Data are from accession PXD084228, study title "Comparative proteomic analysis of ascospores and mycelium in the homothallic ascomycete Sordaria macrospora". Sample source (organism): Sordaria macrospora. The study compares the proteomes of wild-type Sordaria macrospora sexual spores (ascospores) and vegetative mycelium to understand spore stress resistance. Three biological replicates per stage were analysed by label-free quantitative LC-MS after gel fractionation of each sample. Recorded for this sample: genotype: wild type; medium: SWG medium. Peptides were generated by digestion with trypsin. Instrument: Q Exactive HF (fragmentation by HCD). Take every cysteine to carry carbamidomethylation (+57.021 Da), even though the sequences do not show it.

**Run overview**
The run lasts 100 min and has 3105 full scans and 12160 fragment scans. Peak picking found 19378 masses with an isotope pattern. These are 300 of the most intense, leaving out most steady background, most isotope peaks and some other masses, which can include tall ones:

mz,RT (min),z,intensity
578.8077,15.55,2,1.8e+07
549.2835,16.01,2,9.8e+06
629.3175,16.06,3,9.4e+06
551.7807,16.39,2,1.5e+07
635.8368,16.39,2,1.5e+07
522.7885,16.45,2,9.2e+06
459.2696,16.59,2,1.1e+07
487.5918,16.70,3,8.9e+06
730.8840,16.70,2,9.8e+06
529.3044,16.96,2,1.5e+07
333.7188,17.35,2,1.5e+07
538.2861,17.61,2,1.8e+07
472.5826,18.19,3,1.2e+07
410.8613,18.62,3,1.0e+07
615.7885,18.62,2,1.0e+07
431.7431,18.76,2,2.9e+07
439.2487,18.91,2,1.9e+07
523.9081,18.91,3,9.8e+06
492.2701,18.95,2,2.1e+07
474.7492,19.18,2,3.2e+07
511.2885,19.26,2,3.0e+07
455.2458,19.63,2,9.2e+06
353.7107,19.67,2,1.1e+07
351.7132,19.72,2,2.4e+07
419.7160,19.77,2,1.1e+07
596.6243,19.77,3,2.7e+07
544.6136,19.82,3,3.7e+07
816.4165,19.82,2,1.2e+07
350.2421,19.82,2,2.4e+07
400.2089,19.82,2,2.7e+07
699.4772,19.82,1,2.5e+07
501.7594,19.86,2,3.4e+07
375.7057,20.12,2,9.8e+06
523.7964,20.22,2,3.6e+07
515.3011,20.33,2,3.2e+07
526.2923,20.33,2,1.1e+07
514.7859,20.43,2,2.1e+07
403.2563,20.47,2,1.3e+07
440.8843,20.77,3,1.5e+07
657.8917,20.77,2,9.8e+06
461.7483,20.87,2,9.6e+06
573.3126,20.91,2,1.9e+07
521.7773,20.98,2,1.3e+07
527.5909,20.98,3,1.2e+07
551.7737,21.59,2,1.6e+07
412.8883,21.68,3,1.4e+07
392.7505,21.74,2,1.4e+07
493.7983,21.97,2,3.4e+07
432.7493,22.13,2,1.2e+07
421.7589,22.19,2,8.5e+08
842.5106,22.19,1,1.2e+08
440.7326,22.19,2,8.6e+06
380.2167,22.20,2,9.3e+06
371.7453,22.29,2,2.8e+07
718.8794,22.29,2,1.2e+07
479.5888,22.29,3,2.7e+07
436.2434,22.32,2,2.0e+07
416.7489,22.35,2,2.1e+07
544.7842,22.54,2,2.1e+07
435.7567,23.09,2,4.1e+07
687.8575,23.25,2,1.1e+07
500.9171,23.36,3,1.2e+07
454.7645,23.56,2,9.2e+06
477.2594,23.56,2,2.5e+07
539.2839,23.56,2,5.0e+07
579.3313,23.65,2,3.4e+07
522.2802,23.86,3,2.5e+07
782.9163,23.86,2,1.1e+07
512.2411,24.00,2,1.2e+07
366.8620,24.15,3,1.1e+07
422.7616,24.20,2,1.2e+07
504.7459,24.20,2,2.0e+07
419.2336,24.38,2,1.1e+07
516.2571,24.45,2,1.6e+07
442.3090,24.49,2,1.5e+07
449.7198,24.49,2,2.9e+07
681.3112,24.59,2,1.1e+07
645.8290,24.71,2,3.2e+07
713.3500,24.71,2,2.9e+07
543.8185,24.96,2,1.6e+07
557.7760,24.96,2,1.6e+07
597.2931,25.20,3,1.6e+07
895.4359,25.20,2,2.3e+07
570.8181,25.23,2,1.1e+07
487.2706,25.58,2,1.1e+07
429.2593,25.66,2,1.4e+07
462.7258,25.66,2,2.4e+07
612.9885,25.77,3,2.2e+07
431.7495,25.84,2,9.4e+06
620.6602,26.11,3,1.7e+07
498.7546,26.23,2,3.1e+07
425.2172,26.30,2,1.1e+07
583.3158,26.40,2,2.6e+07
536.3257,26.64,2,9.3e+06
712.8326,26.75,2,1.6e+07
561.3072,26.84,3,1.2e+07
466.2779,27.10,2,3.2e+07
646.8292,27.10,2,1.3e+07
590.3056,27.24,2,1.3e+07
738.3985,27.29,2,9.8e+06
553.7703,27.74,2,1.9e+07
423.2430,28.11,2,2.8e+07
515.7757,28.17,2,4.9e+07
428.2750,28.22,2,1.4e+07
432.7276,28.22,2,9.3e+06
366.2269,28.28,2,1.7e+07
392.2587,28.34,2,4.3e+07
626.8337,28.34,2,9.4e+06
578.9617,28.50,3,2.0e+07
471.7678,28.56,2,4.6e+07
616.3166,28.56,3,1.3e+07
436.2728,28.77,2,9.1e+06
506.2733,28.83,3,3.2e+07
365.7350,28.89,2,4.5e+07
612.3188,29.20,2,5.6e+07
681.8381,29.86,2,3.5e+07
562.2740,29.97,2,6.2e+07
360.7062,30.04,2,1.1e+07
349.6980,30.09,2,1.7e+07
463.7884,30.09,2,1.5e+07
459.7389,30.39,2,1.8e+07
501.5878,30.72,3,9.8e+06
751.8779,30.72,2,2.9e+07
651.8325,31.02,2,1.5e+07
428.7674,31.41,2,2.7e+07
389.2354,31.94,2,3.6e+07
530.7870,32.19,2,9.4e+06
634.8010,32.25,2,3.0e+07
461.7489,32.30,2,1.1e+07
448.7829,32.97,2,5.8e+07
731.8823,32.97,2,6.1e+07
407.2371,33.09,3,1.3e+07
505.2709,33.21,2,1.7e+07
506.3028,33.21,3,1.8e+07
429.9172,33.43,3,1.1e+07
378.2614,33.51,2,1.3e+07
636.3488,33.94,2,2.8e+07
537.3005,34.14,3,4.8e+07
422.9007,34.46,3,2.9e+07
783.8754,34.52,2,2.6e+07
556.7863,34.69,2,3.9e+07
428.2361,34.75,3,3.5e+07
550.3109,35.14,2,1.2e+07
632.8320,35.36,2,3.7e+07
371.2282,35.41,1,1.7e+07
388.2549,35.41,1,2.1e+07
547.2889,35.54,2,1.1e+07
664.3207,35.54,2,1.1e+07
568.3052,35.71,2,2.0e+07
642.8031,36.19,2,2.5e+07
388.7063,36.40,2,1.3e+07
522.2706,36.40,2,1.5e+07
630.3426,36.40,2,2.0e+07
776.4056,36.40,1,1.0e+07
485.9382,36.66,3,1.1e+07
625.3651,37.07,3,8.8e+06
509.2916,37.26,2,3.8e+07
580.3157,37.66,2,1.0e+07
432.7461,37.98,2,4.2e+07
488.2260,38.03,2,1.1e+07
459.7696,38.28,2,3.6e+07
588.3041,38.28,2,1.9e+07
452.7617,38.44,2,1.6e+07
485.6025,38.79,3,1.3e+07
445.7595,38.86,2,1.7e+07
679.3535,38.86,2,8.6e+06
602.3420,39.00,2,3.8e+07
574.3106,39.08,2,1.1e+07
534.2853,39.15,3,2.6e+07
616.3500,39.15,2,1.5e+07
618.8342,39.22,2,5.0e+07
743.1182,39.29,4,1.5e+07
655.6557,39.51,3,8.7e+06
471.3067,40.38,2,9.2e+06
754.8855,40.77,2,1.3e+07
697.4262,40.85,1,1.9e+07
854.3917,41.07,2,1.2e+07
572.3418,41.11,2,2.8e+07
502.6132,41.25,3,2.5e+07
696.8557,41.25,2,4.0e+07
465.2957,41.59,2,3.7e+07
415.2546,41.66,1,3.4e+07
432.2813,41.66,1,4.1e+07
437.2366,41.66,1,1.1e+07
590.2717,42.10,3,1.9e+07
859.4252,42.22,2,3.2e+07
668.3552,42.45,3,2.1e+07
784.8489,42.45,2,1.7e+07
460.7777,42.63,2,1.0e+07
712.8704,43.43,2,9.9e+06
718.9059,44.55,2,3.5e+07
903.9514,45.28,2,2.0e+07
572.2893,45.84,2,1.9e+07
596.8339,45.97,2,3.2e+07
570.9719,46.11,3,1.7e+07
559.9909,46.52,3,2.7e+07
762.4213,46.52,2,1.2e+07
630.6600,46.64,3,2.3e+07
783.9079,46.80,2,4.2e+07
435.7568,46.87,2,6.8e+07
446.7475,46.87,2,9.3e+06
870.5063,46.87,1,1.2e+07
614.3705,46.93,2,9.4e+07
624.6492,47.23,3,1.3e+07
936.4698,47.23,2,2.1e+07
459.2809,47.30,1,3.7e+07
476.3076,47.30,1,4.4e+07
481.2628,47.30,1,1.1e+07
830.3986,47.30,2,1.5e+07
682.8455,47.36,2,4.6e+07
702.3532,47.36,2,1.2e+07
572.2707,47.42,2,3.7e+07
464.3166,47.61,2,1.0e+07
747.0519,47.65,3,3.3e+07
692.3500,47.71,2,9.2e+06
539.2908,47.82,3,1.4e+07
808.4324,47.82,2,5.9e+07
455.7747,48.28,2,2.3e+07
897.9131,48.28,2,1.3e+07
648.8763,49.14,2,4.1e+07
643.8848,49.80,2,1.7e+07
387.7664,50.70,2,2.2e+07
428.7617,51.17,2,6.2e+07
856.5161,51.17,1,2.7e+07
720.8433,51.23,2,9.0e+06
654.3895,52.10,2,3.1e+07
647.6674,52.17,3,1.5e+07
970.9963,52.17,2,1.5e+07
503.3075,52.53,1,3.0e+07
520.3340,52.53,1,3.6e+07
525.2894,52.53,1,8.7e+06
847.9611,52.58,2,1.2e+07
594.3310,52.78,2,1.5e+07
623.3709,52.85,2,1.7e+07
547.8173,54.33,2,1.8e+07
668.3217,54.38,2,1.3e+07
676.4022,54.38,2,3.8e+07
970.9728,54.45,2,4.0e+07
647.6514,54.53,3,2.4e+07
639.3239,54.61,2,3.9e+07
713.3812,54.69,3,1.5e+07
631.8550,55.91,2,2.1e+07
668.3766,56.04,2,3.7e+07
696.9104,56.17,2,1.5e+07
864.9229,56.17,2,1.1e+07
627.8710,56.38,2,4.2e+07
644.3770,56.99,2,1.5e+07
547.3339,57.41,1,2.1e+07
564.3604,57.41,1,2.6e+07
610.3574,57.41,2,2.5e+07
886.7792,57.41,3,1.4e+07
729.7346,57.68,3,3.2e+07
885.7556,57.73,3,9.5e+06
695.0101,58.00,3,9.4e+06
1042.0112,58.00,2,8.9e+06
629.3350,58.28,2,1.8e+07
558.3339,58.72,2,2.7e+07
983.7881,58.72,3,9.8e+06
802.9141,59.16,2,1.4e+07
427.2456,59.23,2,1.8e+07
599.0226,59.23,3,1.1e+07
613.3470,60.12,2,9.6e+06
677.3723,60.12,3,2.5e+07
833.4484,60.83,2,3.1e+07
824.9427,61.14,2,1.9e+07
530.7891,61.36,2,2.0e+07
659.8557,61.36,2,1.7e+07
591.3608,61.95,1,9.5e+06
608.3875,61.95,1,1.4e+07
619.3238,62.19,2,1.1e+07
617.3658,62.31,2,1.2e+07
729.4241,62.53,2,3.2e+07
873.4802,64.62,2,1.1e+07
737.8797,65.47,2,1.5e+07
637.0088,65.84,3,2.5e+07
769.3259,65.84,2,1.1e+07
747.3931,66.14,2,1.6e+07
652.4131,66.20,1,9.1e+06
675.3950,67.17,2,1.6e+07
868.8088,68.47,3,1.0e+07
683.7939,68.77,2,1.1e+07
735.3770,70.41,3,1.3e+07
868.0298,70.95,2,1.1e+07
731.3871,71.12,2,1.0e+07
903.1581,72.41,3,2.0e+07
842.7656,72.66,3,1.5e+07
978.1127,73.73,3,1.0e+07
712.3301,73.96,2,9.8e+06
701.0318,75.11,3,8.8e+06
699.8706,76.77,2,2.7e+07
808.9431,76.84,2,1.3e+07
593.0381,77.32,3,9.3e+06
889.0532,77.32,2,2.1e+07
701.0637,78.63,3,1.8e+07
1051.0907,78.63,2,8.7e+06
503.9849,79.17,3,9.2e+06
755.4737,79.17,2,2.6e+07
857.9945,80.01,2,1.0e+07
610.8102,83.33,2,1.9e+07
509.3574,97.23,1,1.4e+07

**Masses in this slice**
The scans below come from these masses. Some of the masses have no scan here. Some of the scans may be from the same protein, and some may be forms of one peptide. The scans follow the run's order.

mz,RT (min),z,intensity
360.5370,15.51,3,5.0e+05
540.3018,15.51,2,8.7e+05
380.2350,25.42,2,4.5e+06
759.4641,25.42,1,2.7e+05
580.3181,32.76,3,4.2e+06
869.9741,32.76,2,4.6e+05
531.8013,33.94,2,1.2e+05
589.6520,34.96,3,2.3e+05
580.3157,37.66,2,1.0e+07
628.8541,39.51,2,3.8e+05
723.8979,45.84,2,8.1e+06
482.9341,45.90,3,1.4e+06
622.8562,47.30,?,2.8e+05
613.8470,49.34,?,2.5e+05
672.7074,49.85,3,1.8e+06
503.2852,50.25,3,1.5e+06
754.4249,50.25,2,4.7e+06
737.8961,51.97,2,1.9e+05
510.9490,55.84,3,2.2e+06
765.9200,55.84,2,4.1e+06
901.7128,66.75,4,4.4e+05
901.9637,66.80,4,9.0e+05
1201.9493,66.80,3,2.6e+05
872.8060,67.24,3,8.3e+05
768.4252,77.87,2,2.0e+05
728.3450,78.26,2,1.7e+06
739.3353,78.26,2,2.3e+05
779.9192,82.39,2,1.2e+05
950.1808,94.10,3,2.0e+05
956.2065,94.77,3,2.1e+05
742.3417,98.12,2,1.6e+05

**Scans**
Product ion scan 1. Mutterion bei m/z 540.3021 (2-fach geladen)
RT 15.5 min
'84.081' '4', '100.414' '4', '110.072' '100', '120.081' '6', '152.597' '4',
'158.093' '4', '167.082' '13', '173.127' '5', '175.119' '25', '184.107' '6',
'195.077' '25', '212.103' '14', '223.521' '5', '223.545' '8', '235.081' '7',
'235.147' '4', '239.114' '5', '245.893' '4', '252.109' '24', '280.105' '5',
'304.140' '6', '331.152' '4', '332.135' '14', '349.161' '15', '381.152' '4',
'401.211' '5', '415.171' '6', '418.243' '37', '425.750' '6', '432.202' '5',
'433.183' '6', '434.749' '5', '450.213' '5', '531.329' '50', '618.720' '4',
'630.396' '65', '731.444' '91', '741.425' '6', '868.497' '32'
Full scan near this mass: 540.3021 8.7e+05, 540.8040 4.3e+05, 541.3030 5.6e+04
Ion assignments: 175.12 y1 | 418.24 y4 | 531.33 y5 | 630.40 y6 | 731.44 y7 | 868.50 y8 | 434.75 y8^2 | 212.10 b2 | 349.16 b3 | 450.21 b4 | 158.09 y1-17 | 401.21 y4-17 | 425.75 y8-18^2 | 195.08 b2-17 | 331.15 b3-18 | 332.14 b3-17 | 432.20 b4-18 | 433.18 b4-17 | 184.11 a2 | 239.11 int(HT) | 252.11 int(NH) | 110.07 imm H
Ranking:
1. PNHTVIGSVR (confidence 99%)
From: NAD(P)-binding protein (SMACR_12125, A0A8S9A100)

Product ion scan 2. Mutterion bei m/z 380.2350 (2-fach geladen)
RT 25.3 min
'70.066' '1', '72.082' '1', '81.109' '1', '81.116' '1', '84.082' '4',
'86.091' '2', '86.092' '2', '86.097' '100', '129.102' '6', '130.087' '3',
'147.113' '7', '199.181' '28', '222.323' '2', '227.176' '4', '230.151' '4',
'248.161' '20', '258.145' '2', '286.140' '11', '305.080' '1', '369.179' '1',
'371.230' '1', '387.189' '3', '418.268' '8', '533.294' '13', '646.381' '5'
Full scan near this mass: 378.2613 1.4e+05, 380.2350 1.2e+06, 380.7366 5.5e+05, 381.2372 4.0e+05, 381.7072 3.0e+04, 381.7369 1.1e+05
Ion assignments: 147.11 y1 | 248.16 y2 | 418.27 y4 | 533.29 y5 | 646.38 y6 | 227.18 b2 | 129.10 y1-18 | 130.09 y1-17 | 230.15 y2-18 | 258.15 y5-18^2 | 199.18 a2 | 371.23 precursor-18^2 | 286.14 int(LDG) | 387.19 int(DGLT) | 84.08 imm K-17 | 86.10 imm L/I
Ranking:
1. LLDGLTK (confidence 98%)
From: NAD(P)-binding protein (SMACR_12125, A0A8S9A100)

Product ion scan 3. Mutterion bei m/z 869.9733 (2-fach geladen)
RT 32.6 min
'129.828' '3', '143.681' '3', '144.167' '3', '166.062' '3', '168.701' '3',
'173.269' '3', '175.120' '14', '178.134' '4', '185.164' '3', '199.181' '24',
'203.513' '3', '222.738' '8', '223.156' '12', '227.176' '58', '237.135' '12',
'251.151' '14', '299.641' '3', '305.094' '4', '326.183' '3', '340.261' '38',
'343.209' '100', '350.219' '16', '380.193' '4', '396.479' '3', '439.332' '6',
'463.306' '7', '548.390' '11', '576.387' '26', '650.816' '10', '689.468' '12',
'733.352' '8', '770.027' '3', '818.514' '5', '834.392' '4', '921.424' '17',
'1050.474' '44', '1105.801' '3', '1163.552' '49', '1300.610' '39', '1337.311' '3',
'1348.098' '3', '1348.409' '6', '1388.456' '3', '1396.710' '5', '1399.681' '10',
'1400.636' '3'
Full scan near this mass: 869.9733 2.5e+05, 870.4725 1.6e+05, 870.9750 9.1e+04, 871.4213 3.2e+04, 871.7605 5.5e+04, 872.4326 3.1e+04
Ion assignments: 175.12 y1 | 343.21 y3 | 733.35 y7 | 834.39 y8 | 921.42 y9 | 1050.47 y10 | 1163.55 y11 | 1300.61 y12 | 650.82 y12^2 | 1399.68 y13 | 227.18 b2 | 340.26 b3 | 439.33 b4 | 576.39 b5 | 689.47 b6 | 818.51 b7 | 1396.71 b13 | 326.18 y3-17 | 199.18 a2 | 548.39 a5 | 223.16 int(HI-28) | 237.14 int(VH) | 251.15 int(HI) | 350.22 int(LVH) | 380.19 int(HIE) | 463.31 int(ILVH)
Ranking:
1. LILVHIESTSSTDPAR (confidence 99%)
From: NAD(P)-binding protein (SMACR_12125, A0A8S9A100)

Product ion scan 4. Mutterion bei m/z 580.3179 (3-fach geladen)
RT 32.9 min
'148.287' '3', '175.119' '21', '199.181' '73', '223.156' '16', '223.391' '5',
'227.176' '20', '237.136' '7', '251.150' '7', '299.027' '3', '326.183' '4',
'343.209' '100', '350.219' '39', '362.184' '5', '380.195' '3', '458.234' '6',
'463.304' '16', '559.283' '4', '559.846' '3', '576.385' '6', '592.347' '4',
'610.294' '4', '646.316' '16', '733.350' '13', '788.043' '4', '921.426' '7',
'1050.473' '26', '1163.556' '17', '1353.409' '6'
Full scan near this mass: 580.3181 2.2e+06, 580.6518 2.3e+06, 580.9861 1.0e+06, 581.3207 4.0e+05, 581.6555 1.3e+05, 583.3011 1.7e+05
Same neutral mass as scan 3, at another charge and at about the same time. Shared peaks include that scan's b2, b5, y1, y3, y7, y9, y10 and y11.
Ion assignments: 175.12 y1 | 343.21 y3 | 458.23 y4 | 559.28 y5 | 646.32 y6 | 733.35 y7 | 921.43 y9 | 1050.47 y10 | 1163.56 y11 | 227.18 b2 | 576.39 b5 | 326.18 y3-17 | 199.18 a2 | 223.16 int(HI-28) | 237.14 int(VH) | 251.15 int(HI) | 350.22 int(LVH) | 362.18 int(HIE-18) | 380.20 int(HIE) | 463.30 int(ILVH)
Ranking:
1. LILVHIESTSSTDPAR (confidence 99%)
From: NAD(P)-binding protein (SMACR_12125, A0A8S9A100)

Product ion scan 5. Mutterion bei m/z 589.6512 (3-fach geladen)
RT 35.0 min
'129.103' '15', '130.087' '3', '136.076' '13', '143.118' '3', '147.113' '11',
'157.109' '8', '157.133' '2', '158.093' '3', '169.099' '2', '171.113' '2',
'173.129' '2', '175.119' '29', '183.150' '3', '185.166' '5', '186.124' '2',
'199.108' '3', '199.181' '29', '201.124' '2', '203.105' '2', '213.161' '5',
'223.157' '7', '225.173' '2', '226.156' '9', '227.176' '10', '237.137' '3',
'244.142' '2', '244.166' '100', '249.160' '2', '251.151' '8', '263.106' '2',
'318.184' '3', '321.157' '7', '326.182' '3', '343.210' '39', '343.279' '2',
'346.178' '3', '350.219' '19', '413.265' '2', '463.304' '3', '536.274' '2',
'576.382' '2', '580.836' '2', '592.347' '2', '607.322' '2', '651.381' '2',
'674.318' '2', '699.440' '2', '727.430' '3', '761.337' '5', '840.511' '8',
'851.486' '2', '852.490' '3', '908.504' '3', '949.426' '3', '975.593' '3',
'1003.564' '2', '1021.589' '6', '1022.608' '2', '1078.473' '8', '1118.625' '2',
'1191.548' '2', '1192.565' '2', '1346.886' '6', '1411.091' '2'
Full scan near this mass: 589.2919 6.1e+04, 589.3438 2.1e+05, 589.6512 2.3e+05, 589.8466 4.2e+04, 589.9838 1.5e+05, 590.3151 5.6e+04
Against scan 3, the neutral mass is about 28.00 Da heavier. Shared peaks include that scan's b2, b5, y1 and y3. Moved by the same mass: that scan's y7 to 761.34, y9 to 949.43, y10 to 1078.47, y11 to 1191.55.
Ion assignments: 175.12 y1 | 343.21 y3 | 674.32 y6 | 761.34 y7 | 949.43 y9 | 1078.47 y10 | 1191.55 y11 | 227.18 b2 | 576.38 b5 | 157.11 y1-18 | 158.09 y1-17 | 326.18 y3-17 | 199.18 a2 | 350.22 int(LVH) | 463.30 int(ILVH)
Ranking:
1. LILVHIESTSS[Formyl]TDPAR (confidence 65%)
2. LILVHIESTSST[Formyl]DPAR (confidence 20%)
3. LILVHIESTS[Formyl]STDPAR (confidence 5%)
The fragments leave the site open.
From: NAD(P)-binding protein (SMACR_12125, A0A8S9A100)

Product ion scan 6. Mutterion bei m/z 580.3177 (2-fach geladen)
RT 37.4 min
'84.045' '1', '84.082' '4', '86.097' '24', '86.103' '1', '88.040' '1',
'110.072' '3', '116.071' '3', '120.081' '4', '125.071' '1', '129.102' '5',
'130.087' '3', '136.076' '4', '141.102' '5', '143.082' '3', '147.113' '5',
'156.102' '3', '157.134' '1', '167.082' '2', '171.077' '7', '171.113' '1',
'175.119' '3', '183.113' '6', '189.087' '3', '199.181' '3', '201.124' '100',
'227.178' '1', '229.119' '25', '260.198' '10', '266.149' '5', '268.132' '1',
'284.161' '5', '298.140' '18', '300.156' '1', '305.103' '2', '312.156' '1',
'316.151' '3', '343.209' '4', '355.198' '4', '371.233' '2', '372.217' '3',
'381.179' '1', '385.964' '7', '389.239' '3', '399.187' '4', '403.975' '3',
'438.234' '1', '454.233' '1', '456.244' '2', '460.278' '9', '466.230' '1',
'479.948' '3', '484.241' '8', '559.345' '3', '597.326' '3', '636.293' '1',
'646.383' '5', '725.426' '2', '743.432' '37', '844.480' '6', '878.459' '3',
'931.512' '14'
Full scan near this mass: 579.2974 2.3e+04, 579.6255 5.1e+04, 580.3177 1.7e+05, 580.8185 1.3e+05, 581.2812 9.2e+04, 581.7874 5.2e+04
Ion assignments: 147.11 y1 | 260.20 y2 | 389.24 y3 | 460.28 y4 | 559.35 y5 | 646.38 y6 | 743.43 y7 | 372.22 y7^2 | 844.48 y8 | 931.51 y9 | 229.12 b2 | 316.15 b3 | 129.10 y1-18 | 130.09 y1-17 | 371.23 y3-18 | 725.43 y7-18 | 298.14 b3-18 | 399.19 b4-18 | 88.04 a1 | 201.12 a2 | 171.08 int(ST-18) | 171.11 int(VA) | 189.09 int(ST) | 266.15 int(PSV-18) | 284.16 int(PSV) | 300.16 int(VAE) | 355.20 int(PSVA) | 484.24 int(PSVAE) | 597.33 int(PSVAEL) | 84.05 imm E-18 | 84.08 imm K-17 | 86.10 imm L/I
Ranking:
1. DLSTPSVAELK (confidence 99%)
From: NAD(P)-binding protein (SMACR_12125, A0A8S9A100)

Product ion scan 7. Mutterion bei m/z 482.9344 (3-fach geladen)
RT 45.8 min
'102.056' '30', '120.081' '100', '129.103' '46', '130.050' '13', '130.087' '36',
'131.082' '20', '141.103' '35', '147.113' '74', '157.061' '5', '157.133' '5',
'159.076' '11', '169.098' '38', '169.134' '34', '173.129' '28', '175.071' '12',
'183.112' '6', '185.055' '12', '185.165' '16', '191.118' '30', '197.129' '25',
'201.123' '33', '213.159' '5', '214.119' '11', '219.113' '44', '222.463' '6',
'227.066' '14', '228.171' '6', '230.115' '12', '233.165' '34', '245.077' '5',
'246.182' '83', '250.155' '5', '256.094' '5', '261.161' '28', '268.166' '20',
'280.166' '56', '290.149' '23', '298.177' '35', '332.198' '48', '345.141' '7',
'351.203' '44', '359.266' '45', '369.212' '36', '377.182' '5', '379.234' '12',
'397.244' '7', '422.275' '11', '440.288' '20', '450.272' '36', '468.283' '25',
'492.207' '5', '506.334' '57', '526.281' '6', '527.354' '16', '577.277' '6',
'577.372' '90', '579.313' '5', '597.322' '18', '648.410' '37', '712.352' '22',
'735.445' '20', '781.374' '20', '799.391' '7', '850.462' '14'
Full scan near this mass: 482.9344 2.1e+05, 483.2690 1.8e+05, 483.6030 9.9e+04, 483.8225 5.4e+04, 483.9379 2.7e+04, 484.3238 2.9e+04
Ion assignments: 147.11 y1 | 246.18 y2 | 359.27 y3 | 506.33 y4 | 577.37 y5 | 648.41 y6 | 735.45 y7 | 850.46 y8 | 169.10 b2 | 268.17 b3 | 369.21 b4 | 468.28 b5 | 597.32 b6 | 712.35 b7 | 799.39 b8 | 129.10 y1-18 | 130.09 y1-17 | 228.17 y2-18 | 250.16 b3-18 | 351.20 b4-18 | 450.27 b5-18 | 579.31 b6-18 | 781.37 b8-18 | 141.10 a2 | 440.29 a5 | 131.08 int(SA-28) | 159.08 int(SA) | 169.13 int(PV-28) | 173.13 int(VT-28) | 183.11 int(VT-18) | 185.17 int(IV-28) | 191.12 int(AF-28) | 197.13 int(PV) | 201.12 int(VT) | 213.16 int(IV) | 219.11 int(AF) | 227.07 int(ED-18) | 230.12 int(SAA) | 233.17 int(FI-28) | 245.08 int(ED) | 261.16 int(FI) | 280.17 int(PVT-18) | 290.15 int(AAF) | 298.18 int(PVT) | 332.20 int(AFI) | 345.14 int(DSAA) | 377.18 int(SAAF) | 397.24 int(PVTV) | 102.06 imm E | 120.08 imm F
Ranking:
1. APVTVEDSAAFIVK (confidence 98%)
From: NAD(P)-binding protein (SMACR_12125, A0A8S9A100)

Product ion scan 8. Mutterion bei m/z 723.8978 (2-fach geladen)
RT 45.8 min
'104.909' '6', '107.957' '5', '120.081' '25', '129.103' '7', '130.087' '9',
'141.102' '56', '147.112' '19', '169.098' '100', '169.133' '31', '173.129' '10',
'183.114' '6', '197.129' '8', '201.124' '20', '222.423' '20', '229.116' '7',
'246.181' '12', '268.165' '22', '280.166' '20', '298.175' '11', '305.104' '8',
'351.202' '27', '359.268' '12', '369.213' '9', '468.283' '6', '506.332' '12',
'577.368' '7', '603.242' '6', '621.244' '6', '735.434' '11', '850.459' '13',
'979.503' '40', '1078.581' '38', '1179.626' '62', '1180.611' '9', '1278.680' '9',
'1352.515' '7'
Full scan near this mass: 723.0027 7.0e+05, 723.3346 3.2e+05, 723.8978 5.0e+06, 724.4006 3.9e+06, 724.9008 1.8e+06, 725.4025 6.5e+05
Same neutral mass as scan 7, in a different charge state and at about the same time. Shared peaks include that scan's b5, y1, y2, y3, y4, y5, y7 and y8.
Ion assignments: 147.11 y1 | 246.18 y2 | 359.27 y3 | 506.33 y4 | 577.37 y5 | 735.43 y7 | 850.46 y8 | 979.50 y9 | 1078.58 y10 | 1179.63 y11 | 1278.68 y12 | 169.10 b2 | 268.17 b3 | 369.21 b4 | 468.28 b5 | 129.10 y1-18 | 130.09 y1-17 | 351.20 b4-18 | 141.10 a2 | 169.13 int(PV-28) | 173.13 int(VT-28) | 183.11 int(VT-18) | 197.13 int(PV) | 201.12 int(VT) | 229.12 int(VE) | 280.17 int(PVT-18) | 298.18 int(PVT) | 120.08 imm F
Ranking:
1. APVTVEDSAAFIVK (confidence 99%)
From: NAD(P)-binding protein (SMACR_12125, A0A8S9A100)

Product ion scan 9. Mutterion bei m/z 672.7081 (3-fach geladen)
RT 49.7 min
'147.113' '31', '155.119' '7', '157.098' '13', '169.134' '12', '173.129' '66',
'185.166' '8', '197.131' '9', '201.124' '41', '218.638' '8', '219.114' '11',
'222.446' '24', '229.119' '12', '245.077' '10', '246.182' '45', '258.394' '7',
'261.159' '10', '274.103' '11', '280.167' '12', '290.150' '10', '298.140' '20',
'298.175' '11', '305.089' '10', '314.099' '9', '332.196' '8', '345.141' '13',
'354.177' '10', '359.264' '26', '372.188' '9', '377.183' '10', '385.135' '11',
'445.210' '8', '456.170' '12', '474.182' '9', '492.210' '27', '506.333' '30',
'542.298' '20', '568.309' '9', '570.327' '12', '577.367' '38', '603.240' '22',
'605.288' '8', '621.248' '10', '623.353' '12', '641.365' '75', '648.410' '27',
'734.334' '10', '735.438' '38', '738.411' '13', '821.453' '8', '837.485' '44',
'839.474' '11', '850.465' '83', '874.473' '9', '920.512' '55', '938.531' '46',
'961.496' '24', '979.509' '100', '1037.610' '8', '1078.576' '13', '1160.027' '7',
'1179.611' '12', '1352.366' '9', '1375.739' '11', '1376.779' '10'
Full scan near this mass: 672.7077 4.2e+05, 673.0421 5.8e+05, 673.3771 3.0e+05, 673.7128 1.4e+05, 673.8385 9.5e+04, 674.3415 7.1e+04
Against scan 7, this peptide measures about 569.32 Da heavier. The peaks in common include that scan's y1, y2, y3, y4, y5, y6, y7 and y8. Shifted by that mass: that scan's b2 to 738.41 (b8 here), b3 to 837.49 (b9 here), b4 to 938.53 (b10 here), b5 to 1037.61 (b11 here).
Ion assignments: 147.11 y1 | 246.18 y2 | 359.26 y3 | 506.33 y4 | 577.37 y5 | 648.41 y6 | 735.44 y7 | 850.47 y8 | 979.51 y9 | 1078.58 y10 | 1179.61 y11 | 1375.74 y13 | 157.10 b2 | 570.33 b6 | 641.37 b7 | 738.41 b8 | 837.49 b9 | 938.53 b10 | 1037.61 b11 | 961.50 y9-18 | 623.35 b7-18 | 920.51 b10-18 | 173.13 int(VT-28) | 201.12 int(VT) | 219.11 int(AF) | 229.12 int(VE) | 245.08 int(ED) | 261.16 int(FI) | 274.10 int(DSA) | 280.17 int(PVT-18) | 290.15 int(AAF) | 298.18 int(PVT) | 332.20 int(AFI) | 345.14 int(DSAA) | 372.19 int(GDKA) | 377.18 int(SAAF)
Ranking:
1. VGLGDKAPVTVEDSAAFIVK (confidence 99%)
From: NAD(P)-binding protein (SMACR_12125, A0A8S9A100)

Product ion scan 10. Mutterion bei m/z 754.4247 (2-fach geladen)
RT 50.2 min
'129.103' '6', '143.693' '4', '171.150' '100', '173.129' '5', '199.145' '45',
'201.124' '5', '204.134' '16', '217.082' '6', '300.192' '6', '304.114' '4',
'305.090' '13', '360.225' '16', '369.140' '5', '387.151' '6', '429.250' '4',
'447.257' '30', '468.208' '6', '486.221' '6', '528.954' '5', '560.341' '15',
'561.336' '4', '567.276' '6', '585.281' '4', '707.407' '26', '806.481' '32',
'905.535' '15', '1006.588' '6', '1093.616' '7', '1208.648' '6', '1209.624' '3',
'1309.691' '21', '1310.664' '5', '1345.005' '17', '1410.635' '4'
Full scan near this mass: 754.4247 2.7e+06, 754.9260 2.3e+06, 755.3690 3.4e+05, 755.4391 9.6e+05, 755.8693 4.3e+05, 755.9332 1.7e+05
Ion assignments: 204.13 y2 | 360.23 y4 | 447.26 y5 | 560.34 y6 | 707.41 y7 | 806.48 y8 | 905.54 y9 | 1006.59 y10 | 1093.62 y11 | 1208.65 y12 | 1309.69 y13 | 199.15 b2 | 300.19 b3 | 129.10 y1-18 | 429.25 y5-18 | 585.28 b6-18 | 171.15 a2 | 173.13 int(VT-28) | 201.12 int(VT) | 217.08 int(TD) | 304.11 int(TDS)
Ranking:
1. VVTDSTVVFISGVGK (confidence 99%)
From: NAD(P)-binding protein (SMACR_12125, A0A8S9A100)

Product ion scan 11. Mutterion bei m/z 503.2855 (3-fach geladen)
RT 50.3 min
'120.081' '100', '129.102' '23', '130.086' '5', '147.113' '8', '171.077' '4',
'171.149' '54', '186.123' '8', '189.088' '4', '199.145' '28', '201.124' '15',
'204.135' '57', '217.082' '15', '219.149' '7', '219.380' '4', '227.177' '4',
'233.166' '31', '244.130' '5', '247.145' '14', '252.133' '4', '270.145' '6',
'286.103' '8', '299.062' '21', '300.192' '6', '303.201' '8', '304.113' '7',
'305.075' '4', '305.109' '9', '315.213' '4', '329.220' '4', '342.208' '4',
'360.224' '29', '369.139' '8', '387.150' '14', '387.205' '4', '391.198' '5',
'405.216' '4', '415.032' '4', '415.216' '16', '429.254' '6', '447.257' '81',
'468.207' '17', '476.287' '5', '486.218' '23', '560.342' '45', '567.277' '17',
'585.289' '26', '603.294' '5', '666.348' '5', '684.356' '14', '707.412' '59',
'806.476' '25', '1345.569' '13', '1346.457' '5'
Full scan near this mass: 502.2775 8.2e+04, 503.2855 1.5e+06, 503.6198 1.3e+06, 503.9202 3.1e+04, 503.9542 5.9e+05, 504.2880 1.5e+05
The same neutral mass as scan 10, at another charge and at about the same time. Recurring here: scan 10's b2, b3, y2, y4, y5, y6, y7 and y8.
Ion assignments: 147.11 y1 | 204.14 y2 | 303.20 y3 | 360.22 y4 | 447.26 y5 | 560.34 y6 | 707.41 y7 | 806.48 y8 | 199.15 b2 | 300.19 b3 | 415.22 b4 | 603.29 b6 | 129.10 y1-18 | 130.09 y1-17 | 186.12 y2-18 | 429.25 y5-18 | 585.29 b6-18 | 684.36 b7-18 | 171.15 a2 | 171.08 int(ST-18) | 189.09 int(ST) | 201.12 int(VT) | 217.08 int(TD) | 219.15 int(VF-28) | 244.13 int(SGV) | 247.15 int(VF) | 286.10 int(TDS-18) | 304.11 int(TDS) | 405.22 int(FISG) | 120.08 imm F
Ranking:
1. VVTDSTVVFISGVGK (confidence 99%)
From: NAD(P)-binding protein (SMACR_12125, A0A8S9A100)

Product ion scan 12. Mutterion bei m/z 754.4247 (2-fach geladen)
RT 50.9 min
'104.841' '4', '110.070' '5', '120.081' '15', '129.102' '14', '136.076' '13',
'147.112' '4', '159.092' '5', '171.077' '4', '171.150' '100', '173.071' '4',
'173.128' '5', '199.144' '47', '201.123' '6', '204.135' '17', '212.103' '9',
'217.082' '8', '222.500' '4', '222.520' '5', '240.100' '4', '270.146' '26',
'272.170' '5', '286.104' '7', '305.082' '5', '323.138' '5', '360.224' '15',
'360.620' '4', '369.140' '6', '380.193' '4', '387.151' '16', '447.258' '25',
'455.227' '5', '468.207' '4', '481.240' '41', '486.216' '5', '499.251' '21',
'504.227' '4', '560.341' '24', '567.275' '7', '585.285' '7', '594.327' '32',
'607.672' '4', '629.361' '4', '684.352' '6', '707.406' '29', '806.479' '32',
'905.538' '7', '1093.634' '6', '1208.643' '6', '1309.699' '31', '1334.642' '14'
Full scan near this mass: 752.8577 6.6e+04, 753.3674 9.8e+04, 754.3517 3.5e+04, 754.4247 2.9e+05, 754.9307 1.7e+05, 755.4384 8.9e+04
The same precursor as scan 10. The peaks in common include scan 10's y5, y6, y7, y8, y9, y11, y12 and y13.
Ion assignments: 147.11 y1 | 204.14 y2 | 360.22 y4 | 447.26 y5 | 560.34 y6 | 707.41 y7 | 806.48 y8 | 905.54 y9 | 1093.63 y11 | 1208.64 y12 | 1309.70 y13 | 199.14 b2 | 129.10 y1-18 | 585.29 b6-18 | 684.35 b7-18 | 171.15 a2 | 173.13 int(VT-28) | 201.12 int(VT) | 217.08 int(TD) | 120.08 imm F
Ranking:
1. VVTDSTVVFISGVGK (confidence 99%)
From: NAD(P)-binding protein (SMACR_12125, A0A8S9A100)

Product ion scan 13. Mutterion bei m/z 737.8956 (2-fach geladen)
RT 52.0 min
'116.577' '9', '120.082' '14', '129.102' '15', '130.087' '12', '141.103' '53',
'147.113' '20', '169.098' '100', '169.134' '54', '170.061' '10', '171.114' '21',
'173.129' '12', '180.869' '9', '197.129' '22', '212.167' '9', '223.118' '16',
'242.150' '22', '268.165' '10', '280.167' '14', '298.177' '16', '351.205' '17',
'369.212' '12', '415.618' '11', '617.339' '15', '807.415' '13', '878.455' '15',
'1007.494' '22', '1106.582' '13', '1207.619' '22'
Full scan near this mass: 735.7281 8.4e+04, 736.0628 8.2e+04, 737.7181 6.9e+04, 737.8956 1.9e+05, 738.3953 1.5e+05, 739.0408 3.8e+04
Ion assignments: 147.11 y1 | 878.46 y8 | 1007.49 y9 | 1106.58 y10 | 1207.62 y11 | 169.10 b2 | 268.17 b3 | 369.21 b4 | 129.10 y1-18 | 130.09 y1-17 | 351.21 b4-18 | 141.10 a2 | 169.13 int(PV-28) | 197.13 int(PV) | 280.17 int(PVT-18) | 298.18 int(PVT) | 120.08 imm F
Ranking:
1. APVTVEDS[Formyl]AAFIVK (confidence 35%)
From: NAD(P)-binding protein (SMACR_12125, A0A8S9A100), if the peptide is right

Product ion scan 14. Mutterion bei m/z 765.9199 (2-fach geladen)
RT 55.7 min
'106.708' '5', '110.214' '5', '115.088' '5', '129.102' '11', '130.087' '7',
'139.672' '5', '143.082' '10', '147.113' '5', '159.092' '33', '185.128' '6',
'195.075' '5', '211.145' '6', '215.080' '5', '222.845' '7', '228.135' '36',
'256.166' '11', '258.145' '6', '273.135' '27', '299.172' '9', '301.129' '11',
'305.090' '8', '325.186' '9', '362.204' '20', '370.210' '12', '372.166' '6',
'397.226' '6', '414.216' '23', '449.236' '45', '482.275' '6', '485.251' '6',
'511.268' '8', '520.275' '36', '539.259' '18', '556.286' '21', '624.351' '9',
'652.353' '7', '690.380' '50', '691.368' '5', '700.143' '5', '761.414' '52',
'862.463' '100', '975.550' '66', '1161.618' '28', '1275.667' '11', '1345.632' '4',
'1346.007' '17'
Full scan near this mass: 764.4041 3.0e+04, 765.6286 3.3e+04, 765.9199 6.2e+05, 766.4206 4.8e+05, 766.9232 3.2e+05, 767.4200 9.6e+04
Ion assignments: 147.11 y1 | 362.20 y3 | 449.24 y4 | 520.28 y5 | 690.38 y7 | 761.41 y8 | 862.46 y9 | 975.55 y10 | 1161.62 y11 | 1275.67 y12 | 143.08 b2 | 256.17 b3 | 370.21 b4 | 556.29 b5 | 129.10 y1-18 | 130.09 y1-17 | 258.15 y2-17 | 539.26 b5-17 | 652.35 b6-17 | 115.09 a2 | 185.13 int(AL) | 228.14 int(LN) | 273.14 int(NW-28) | 299.17 int(ALN) | 301.13 int(NW) | 414.22 int(LNW) | 485.25 int(ALNW) | 159.09 imm W
Ranking:
1. AALNWLTAGIASSQK (confidence 99%)
From: NAD(P)-binding protein (SMACR_12125, A0A8S9A100)

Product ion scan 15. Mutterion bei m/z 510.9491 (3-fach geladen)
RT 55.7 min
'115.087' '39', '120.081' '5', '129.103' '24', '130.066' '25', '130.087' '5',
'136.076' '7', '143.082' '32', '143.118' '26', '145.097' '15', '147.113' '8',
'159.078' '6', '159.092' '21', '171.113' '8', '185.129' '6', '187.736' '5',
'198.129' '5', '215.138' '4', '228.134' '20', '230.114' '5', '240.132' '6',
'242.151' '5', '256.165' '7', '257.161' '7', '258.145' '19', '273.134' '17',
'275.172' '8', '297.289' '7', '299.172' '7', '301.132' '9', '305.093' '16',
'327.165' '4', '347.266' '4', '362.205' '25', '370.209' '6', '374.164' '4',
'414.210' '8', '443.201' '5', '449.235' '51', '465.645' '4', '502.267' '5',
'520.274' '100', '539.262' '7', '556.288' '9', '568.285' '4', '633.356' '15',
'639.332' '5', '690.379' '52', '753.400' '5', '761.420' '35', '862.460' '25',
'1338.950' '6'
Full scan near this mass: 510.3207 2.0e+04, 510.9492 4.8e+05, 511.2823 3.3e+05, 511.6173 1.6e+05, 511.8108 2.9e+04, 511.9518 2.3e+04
Same neutral mass as scan 14, in a different charge state and at about the same time. Shared peaks include scan 14's b5, y1, y3, y4, y5, y7, y8 and y9.
Ion assignments: 147.11 y1 | 275.17 y2 | 362.21 y3 | 449.24 y4 | 520.27 y5 | 633.36 y6 | 690.38 y7 | 761.42 y8 | 862.46 y9 | 143.08 b2 | 256.17 b3 | 370.21 b4 | 556.29 b5 | 129.10 y1-18 | 130.09 y1-17 | 257.16 y2-18 | 258.15 y2-17 | 502.27 y5-18 | 539.26 b5-17 | 753.40 b7-17 | 115.09 a2 | 143.12 int(GI-28) | 159.08 int(AS) | 171.11 int(GI) | 185.13 int(AL) | 215.14 int(LT) | 228.13 int(LN) | 230.11 int(TAG) | 242.15 int(AGI) | 273.13 int(NW-28) | 299.17 int(ALN) | 301.13 int(NW) | 159.09 imm W
Ranking:
1. AALNWLTAGIASSQK (confidence 99%)
From: NAD(P)-binding protein (SMACR_12125, A0A8S9A100)

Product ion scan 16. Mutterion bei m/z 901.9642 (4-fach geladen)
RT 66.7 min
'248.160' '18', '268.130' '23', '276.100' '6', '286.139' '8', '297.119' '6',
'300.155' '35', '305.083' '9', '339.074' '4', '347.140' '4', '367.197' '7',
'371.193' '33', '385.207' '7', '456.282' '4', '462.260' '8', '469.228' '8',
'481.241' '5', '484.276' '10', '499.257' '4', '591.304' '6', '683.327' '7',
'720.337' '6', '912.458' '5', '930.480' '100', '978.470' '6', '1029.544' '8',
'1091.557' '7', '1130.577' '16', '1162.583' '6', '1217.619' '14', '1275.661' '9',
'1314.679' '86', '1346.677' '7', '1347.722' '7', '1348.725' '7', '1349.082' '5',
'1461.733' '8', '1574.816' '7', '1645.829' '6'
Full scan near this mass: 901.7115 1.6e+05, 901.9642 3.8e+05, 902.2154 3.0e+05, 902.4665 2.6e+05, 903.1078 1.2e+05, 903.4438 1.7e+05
Ion assignments: 248.16 y2 | 462.26 y4 | 591.30 y5 | 720.34 y6 | 930.48 y8 | 1029.54 y9 | 1217.62 y11 | 1314.68 y12 | 300.16 b3 | 371.19 b4 | 484.28 b5 | 1461.73 b14 | 1574.82 b15 | 912.46 y8-18 | 456.28 a5 | 268.13 int(PST-18) | 276.10 int(GAM[Oxidation]) | 286.14 int(PST) | 347.14 int(AGAM[Oxidation]) | 385.21 int(PSTV) | 469.23 int(PIEE) | 683.33 int(PIEEVD)
Ranking:
1. AVEAINAQGIEHIDIAIANAGAM[Oxidation]PSTVPIEEVDTK with an M+1 precursor (confidence 80%)
2. AVEAINAQGIEHIDIAIAN[Deamidated]AGAM[Oxidation]PSTVPIEEVDTK (confidence 5%)
The 1 Da shift has two readings: isotope or deamidation.
From: NAD(P)-binding protein (SMACR_12125, A0A8S9A100)

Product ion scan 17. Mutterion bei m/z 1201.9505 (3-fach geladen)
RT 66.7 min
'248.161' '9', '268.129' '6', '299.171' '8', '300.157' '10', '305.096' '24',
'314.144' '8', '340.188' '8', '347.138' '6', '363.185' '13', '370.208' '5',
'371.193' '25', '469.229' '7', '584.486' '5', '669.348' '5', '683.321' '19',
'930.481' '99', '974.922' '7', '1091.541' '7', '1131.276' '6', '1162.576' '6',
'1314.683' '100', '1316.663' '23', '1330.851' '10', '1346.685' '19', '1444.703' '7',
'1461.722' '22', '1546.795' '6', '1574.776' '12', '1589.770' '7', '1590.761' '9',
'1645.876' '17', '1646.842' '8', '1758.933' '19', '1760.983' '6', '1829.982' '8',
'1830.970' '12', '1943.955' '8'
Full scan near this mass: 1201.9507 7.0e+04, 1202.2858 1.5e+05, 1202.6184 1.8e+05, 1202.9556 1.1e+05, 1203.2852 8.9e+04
Ion assignments: 248.16 y2 | 363.19 y3 | 930.48 y8 | 1314.68 y12 | 1589.77 y15 | 300.16 b3 | 371.19 b4 | 669.35 b7 | 1346.69 b13 | 1461.72 b14 | 1645.88 b16 | 1758.93 b17 | 1829.98 b18 | 1444.70 b14-17 | 299.17 int(AIN) | 314.14 int(NAQ) | 340.19 int(PIE) | 347.14 int(AGAM[Oxidation]) | 370.21 int(AINA) | 469.23 int(PIEE) | 683.32 int(PIEEVD) | 1590.76 y15 iso1 | 1830.97 b18 iso1
Ranking:
1. AVEAINAQGIEHIDIAIANAGAM[Oxidation]PSTVPIEEVDTK (confidence 90%)
From: NAD(P)-binding protein (SMACR_12125, A0A8S9A100)

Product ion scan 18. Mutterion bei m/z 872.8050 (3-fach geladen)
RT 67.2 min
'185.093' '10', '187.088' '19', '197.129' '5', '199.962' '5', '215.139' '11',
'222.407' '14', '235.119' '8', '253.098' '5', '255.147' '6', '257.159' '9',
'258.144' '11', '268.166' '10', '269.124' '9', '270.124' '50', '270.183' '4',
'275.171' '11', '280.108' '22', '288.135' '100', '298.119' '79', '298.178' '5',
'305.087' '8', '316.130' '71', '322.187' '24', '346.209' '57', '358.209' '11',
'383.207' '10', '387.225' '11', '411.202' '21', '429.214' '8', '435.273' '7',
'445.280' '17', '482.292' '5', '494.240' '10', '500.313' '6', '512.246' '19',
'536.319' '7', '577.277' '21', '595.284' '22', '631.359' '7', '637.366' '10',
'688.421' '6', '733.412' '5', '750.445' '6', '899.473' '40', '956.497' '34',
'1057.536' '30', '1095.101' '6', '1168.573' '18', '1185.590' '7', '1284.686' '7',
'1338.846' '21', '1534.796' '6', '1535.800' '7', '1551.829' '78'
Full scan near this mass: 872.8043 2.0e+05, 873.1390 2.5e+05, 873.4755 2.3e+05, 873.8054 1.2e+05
Ion assignments: 275.17 y2 | 346.21 y3 | 445.28 y4 | 631.36 y5 | 899.47 y8 | 956.50 y9 | 1057.54 y10 | 1185.59 y11 | 1284.69 y12 | 1551.83 y15 | 316.13 b2 | 429.21 b3 | 257.16 y2-18 | 258.14 y2-17 | 1168.57 y11-17 | 1534.80 y15-17 | 298.12 b2-18 | 411.20 b3-18 | 512.25 b4-18 | 288.14 a2 | 197.13 int(LT-18) | 215.14 int(LT) | 235.12 int(HP) | 268.17 int(PGL) | 269.12 int(PGN) | 270.18 int(GLV) | 322.19 int(ALH) | 387.23 int(TTIA) | 435.27 int(IALH) | 1535.80 y15-17 iso1
Ranking:
1. EWLTTIALHPGLVQTGPGNWVAQK (confidence 99%)
From: NAD(P)-binding protein (SMACR_12125, A0A8S9A100)

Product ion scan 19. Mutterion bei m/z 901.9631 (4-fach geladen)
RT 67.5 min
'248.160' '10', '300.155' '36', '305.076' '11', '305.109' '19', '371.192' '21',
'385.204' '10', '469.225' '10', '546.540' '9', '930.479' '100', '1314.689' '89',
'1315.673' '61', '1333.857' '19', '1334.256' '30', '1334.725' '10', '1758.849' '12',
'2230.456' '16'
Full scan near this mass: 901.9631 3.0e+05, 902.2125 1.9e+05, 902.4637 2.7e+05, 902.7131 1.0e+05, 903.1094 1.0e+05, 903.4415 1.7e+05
Ion assignments: 248.16 y2 | 930.48 y8 | 1314.69 y12 | 300.16 b3 | 371.19 b4 | 469.23 int(PIEE)
Ranking:
1. AVEAINAQGIEHIDIAIANAGAM[Oxidation]PSTVPIEEVDTK with an M+1 precursor (confidence 45%)
2. AVEAIN[Deamidated]AQGIEHIDIAIANAGAM[Oxidation]PSTVPIEEVDTK (confidence 5%)
3. AVEAINAQGIEHIDIAIAN[Deamidated]AGAM[Oxidation]PSTVPIEEVDTK (confidence 5%)
The 1 Da shift has two readings: isotope or deamidation.
From: NAD(P)-binding protein (SMACR_12125, A0A8S9A100), if the peptide is right

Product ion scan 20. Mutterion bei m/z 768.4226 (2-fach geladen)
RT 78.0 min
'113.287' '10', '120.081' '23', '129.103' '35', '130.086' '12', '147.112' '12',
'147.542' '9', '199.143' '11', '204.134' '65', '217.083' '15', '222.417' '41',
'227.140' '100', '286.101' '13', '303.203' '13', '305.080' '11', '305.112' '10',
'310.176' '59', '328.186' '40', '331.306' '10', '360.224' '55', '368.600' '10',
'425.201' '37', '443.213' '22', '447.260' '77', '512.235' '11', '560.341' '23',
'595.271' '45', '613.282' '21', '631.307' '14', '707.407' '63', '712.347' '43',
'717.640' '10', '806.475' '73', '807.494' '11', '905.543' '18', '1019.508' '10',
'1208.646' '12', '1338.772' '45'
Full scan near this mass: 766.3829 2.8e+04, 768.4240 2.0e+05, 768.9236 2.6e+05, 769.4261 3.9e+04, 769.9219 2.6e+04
Against scan 10, the neutral mass is about 28.00 Da heavier. Recurring here: scan 10's y2, y4, y5, y6, y7, y8, y9 and y12. Shifted by that mass: that scan's b2 to 227.14, b3 to 328.19.
Ion assignments: 147.11 y1 | 204.13 y2 | 303.20 y3 | 360.22 y4 | 447.26 y5 | 560.34 y6 | 707.41 y7 | 806.48 y8 | 905.54 y9 | 1208.65 y12 | 227.14 b2 | 328.19 b3 | 443.21 b4 | 129.10 y1-18 | 130.09 y1-17 | 310.18 b3-18 | 425.20 b4-18 | 512.24 b5-18 | 613.28 b6-18 | 712.35 b7-18 | 199.14 a2 | 217.08 int(TD) | 120.08 imm F
Ranking:
1. [Formyl]-VVTDSTVVFISGVGK (confidence 90%)
From: NAD(P)-binding protein (SMACR_12125, A0A8S9A100)

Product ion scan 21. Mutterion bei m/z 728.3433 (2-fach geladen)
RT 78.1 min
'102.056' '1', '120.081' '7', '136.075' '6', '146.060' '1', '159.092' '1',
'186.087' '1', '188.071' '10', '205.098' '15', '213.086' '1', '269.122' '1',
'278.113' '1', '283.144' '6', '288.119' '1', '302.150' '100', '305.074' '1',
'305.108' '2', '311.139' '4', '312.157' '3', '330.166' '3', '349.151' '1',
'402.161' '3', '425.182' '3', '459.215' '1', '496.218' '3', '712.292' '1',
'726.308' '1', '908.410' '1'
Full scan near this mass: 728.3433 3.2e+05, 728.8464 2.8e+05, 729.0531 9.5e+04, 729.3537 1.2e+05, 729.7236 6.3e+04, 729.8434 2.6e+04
Ion assignments: 205.10 y1 | 302.15 y2 | 311.14 b2 | 425.18 b3 | 496.22 b4 | 712.29 b6 | 908.41 b8-18 | 283.14 a2 | 186.09 int(NA) | 278.11 int(YN) | 288.12 int(ATD) | 312.16 int(TDL-18) | 330.17 int(TDL) | 349.15 int(YNA) | 402.16 int(NATD) | 102.06 imm E | 120.08 imm F | 136.08 imm Y | 159.09 imm W
Ranking:
1. FYNATDLTEVPW (confidence 99%)
From: NAD(P)-binding protein (SMACR_12125, A0A8S9A100)

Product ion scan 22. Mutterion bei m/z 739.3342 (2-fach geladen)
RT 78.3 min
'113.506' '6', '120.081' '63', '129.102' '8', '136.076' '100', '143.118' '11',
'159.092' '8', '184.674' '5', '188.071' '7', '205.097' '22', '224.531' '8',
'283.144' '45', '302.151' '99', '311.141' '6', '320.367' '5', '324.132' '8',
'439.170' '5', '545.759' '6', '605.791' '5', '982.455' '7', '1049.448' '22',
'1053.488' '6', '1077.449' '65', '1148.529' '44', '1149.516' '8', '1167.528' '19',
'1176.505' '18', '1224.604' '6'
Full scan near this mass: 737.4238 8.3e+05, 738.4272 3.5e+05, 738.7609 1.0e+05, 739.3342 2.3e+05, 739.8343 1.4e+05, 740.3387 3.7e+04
Against scan 21, this peptide measures about 21.98 Da heavier. Recurring here: scan 21's b2, y1 and y2.
Ion assignments: 205.10 y1 | 302.15 y2 | 982.46 y8 | 1053.49 y9 | 1167.53 y10 | 311.14 b2 | 1077.45 b9 | 1176.51 b10 | 1149.52 y10-18 | 283.14 a2 | 1148.53 a10 | 120.08 imm F | 136.08 imm Y | 159.09 imm W
Ranking:
1. FYNATDLTEVPW with a sodium ion in place of a proton (+21.982 Da); the site is not settled (confidence 90%)
From: NAD(P)-binding protein (SMACR_12125, A0A8S9A100)

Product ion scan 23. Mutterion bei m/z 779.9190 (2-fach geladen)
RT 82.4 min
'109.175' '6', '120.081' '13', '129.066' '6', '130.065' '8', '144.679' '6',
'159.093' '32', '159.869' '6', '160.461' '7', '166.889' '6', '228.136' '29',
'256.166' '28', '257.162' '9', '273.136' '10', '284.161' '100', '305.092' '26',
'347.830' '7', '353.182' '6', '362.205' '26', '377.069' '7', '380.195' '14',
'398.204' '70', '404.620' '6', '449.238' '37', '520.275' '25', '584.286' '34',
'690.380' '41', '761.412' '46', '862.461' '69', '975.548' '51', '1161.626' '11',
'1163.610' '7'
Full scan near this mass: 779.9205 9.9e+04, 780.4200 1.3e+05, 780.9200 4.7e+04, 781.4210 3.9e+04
Against scan 15, the neutral mass is about 28.00 Da heavier. Shared peaks include that scan's y3, y4, y5, y7, y8 and y9. Shifted by that mass: scan 15's b3 to 284.16, b4 to 398.20, b5 to 584.29.
Ion assignments: 362.21 y3 | 449.24 y4 | 520.28 y5 | 690.38 y7 | 761.41 y8 | 862.46 y9 | 975.55 y10 | 1161.63 y11 | 284.16 b3 | 398.20 b4 | 584.29 b5 | 257.16 y2-18 | 380.20 b4-18 | 256.17 a3 | 129.07 int(AG) | 228.14 int(LN) | 159.09 imm W
Ranking:
1. [Formyl]-AALNWLTAGIASSQK (confidence 85%)
From: NAD(P)-binding protein (SMACR_12125, A0A8S9A100)

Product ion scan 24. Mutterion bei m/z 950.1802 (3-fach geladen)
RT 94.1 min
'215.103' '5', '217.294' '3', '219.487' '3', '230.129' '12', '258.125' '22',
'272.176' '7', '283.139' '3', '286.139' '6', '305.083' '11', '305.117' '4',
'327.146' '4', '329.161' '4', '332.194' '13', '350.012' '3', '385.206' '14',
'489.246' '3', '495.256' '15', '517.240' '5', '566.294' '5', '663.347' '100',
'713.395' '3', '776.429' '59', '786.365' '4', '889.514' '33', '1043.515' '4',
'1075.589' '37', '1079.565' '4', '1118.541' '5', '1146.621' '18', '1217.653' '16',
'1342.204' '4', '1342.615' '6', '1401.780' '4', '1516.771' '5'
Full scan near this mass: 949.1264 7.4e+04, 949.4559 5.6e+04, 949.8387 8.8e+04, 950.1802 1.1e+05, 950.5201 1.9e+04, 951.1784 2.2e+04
Ion assignments: 332.19 y4 | 495.26 y5 | 566.29 y6 | 663.35 y7 | 776.43 y8 | 889.51 y9 | 1075.59 y10 | 1146.62 y11 | 1217.65 y12 | 1401.78 y14 | 258.13 b2 | 1118.54 b12 | 1516.77 b16 | 327.15 b3-18 | 786.37 b8-18 | 1043.52 b11-18 | 230.13 a2 | 215.10 int(VD) | 286.14 int(VDA) | 329.16 int(AAW) | 385.21 int(GLVD) | 517.24 int(PAYGGA)
Ranking:
1. WASVSTTAGSIGLVDALAAWILPAYGGAK with an M+2 precursor (confidence 90%)
From: NAD(P)-binding protein (SMACR_12125, A0A8S9A100)

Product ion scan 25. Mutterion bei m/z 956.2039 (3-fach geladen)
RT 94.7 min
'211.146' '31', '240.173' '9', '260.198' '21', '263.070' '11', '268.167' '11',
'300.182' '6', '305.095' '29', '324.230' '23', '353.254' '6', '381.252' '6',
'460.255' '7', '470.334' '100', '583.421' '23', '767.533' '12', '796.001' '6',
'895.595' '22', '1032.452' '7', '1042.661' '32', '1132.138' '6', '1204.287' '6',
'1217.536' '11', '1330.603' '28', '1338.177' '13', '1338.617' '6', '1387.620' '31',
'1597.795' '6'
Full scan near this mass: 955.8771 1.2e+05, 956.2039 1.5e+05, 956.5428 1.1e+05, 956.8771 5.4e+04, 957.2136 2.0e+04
Ion assignments: 260.20 y2 | 470.33 y4 | 583.42 y5 | 767.53 y7 | 895.60 y8 | 1042.66 y9 | 263.07 b2 | 1032.45 b8 | 1217.54 b10 | 1330.60 b11 | 1387.62 b12 | 1597.80 b14 | 211.15 int(PL) | 268.17 int(IGP) | 324.23 int(PLL) | 381.25 int(IGPL) | 460.26 int(LFQA)
Ranking:
1. DM[Oxidation]LENYHINAIGPLLLFQAILPLLK with an M+1 precursor (confidence 99%)
From: NAD(P)-binding protein (SMACR_12125, A0A8S9A100)

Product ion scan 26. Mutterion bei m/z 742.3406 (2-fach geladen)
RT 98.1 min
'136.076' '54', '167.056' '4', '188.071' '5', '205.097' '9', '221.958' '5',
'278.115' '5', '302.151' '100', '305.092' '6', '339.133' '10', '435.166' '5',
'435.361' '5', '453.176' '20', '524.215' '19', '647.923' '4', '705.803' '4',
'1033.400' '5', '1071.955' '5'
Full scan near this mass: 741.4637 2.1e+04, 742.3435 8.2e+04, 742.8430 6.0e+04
Ion assignments: 205.10 y1 | 302.15 y2 | 339.13 b2 | 453.18 b3 | 524.22 b4 | 435.17 b3-18 | 278.12 int(YN) | 136.08 imm Y
Ranking:
1. [Formyl]-FYNATDLTEVPW (confidence 40%)
From: NAD(P)-binding protein (SMACR_12125, A0A8S9A100), if the peptide is right

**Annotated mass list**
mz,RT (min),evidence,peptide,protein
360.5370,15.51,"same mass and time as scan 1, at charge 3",PNHTVIGSVR,NAD(P)-binding protein (A0A8S9A100)
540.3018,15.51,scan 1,PNHTVIGSVR,NAD(P)-binding protein (A0A8S9A100)
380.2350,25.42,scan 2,LLDGLTK,NAD(P)-binding protein (A0A8S9A100)
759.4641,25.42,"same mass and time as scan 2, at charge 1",LLDGLTK,NAD(P)-binding protein (A0A8S9A100)
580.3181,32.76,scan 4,LILVHIESTSSTDPAR,NAD(P)-binding protein (A0A8S9A100)
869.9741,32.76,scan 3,LILVHIESTSSTDPAR,NAD(P)-binding protein (A0A8S9A100)
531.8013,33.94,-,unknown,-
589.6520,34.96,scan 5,LILVHIESTSS[Formyl]TDPAR (site uncertain),NAD(P)-binding protein (A0A8S9A100)
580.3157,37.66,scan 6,DLSTPSVAELK,NAD(P)-binding protein (A0A8S9A100)
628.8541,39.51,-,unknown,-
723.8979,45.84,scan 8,APVTVEDSAAFIVK,NAD(P)-binding protein (A0A8S9A100)
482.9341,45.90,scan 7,APVTVEDSAAFIVK,NAD(P)-binding protein (A0A8S9A100)
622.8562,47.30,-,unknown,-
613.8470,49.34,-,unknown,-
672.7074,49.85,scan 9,VGLGDKAPVTVEDSAAFIVK,NAD(P)-binding protein (A0A8S9A100)
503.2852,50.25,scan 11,VVTDSTVVFISGVGK,NAD(P)-binding protein (A0A8S9A100)
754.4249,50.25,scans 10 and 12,VVTDSTVVFISGVGK,NAD(P)-binding protein (A0A8S9A100)
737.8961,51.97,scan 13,APVTVEDS[Formyl]AAFIVK (only a guess),"NAD(P)-binding protein (A0A8S9A100), if the peptide is right"
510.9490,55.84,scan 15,AALNWLTAGIASSQK,NAD(P)-binding protein (A0A8S9A100)
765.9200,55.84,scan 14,AALNWLTAGIASSQK,NAD(P)-binding protein (A0A8S9A100)
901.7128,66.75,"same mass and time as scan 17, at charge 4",AVEAINAQGIEHIDIAIANAGAM[Oxidation]PSTVPIEEVDTK,NAD(P)-binding protein (A0A8S9A100)
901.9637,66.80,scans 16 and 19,AVEAINAQGIEHIDIAIANAGAM[Oxidation]PSTVPIEEVDTK with an M+1 precursor (uncertain),NAD(P)-binding protein (A0A8S9A100)
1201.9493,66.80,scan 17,AVEAINAQGIEHIDIAIANAGAM[Oxidation]PSTVPIEEVDTK,NAD(P)-binding protein (A0A8S9A100)
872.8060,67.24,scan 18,EWLTTIALHPGLVQTGPGNWVAQK,NAD(P)-binding protein (A0A8S9A100)
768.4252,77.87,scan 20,[Formyl]-VVTDSTVVFISGVGK,NAD(P)-binding protein (A0A8S9A100)
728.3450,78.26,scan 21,FYNATDLTEVPW,NAD(P)-binding protein (A0A8S9A100)
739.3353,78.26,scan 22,FYNATDLTEVPW with a sodium ion in place of a proton (+21.982 Da) (unlocalised),NAD(P)-binding protein (A0A8S9A100)
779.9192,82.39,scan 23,[Formyl]-AALNWLTAGIASSQK,NAD(P)-binding protein (A0A8S9A100)
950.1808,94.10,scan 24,WASVSTTAGSIGLVDALAAWILPAYGGAK with an M+2 precursor,NAD(P)-binding protein (A0A8S9A100)
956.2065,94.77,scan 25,DM[Oxidation]LENYHINAIGPLLLFQAILPLLK with an M+1 precursor,NAD(P)-binding protein (A0A8S9A100)
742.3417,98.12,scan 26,[Formyl]-FYNATDLTEVPW (only a guess),"NAD(P)-binding protein (A0A8S9A100), if the peptide is right"

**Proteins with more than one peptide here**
- Scans 1, 2, 3, 4, 5, 6, 7, 8, 9, 10, 11, 12, 14, 15, 16, 17, 18, 20, 21, 22, 23, 24 and 25: 13 peptides of NAD(P)-binding protein (SMACR_12125, A0A8S9A100). These scans cover residues 2-16, 30-50, 60-135, 142-236 and 242-253 of its 253 residues. Scans 13, 19 and 26 may belong here too.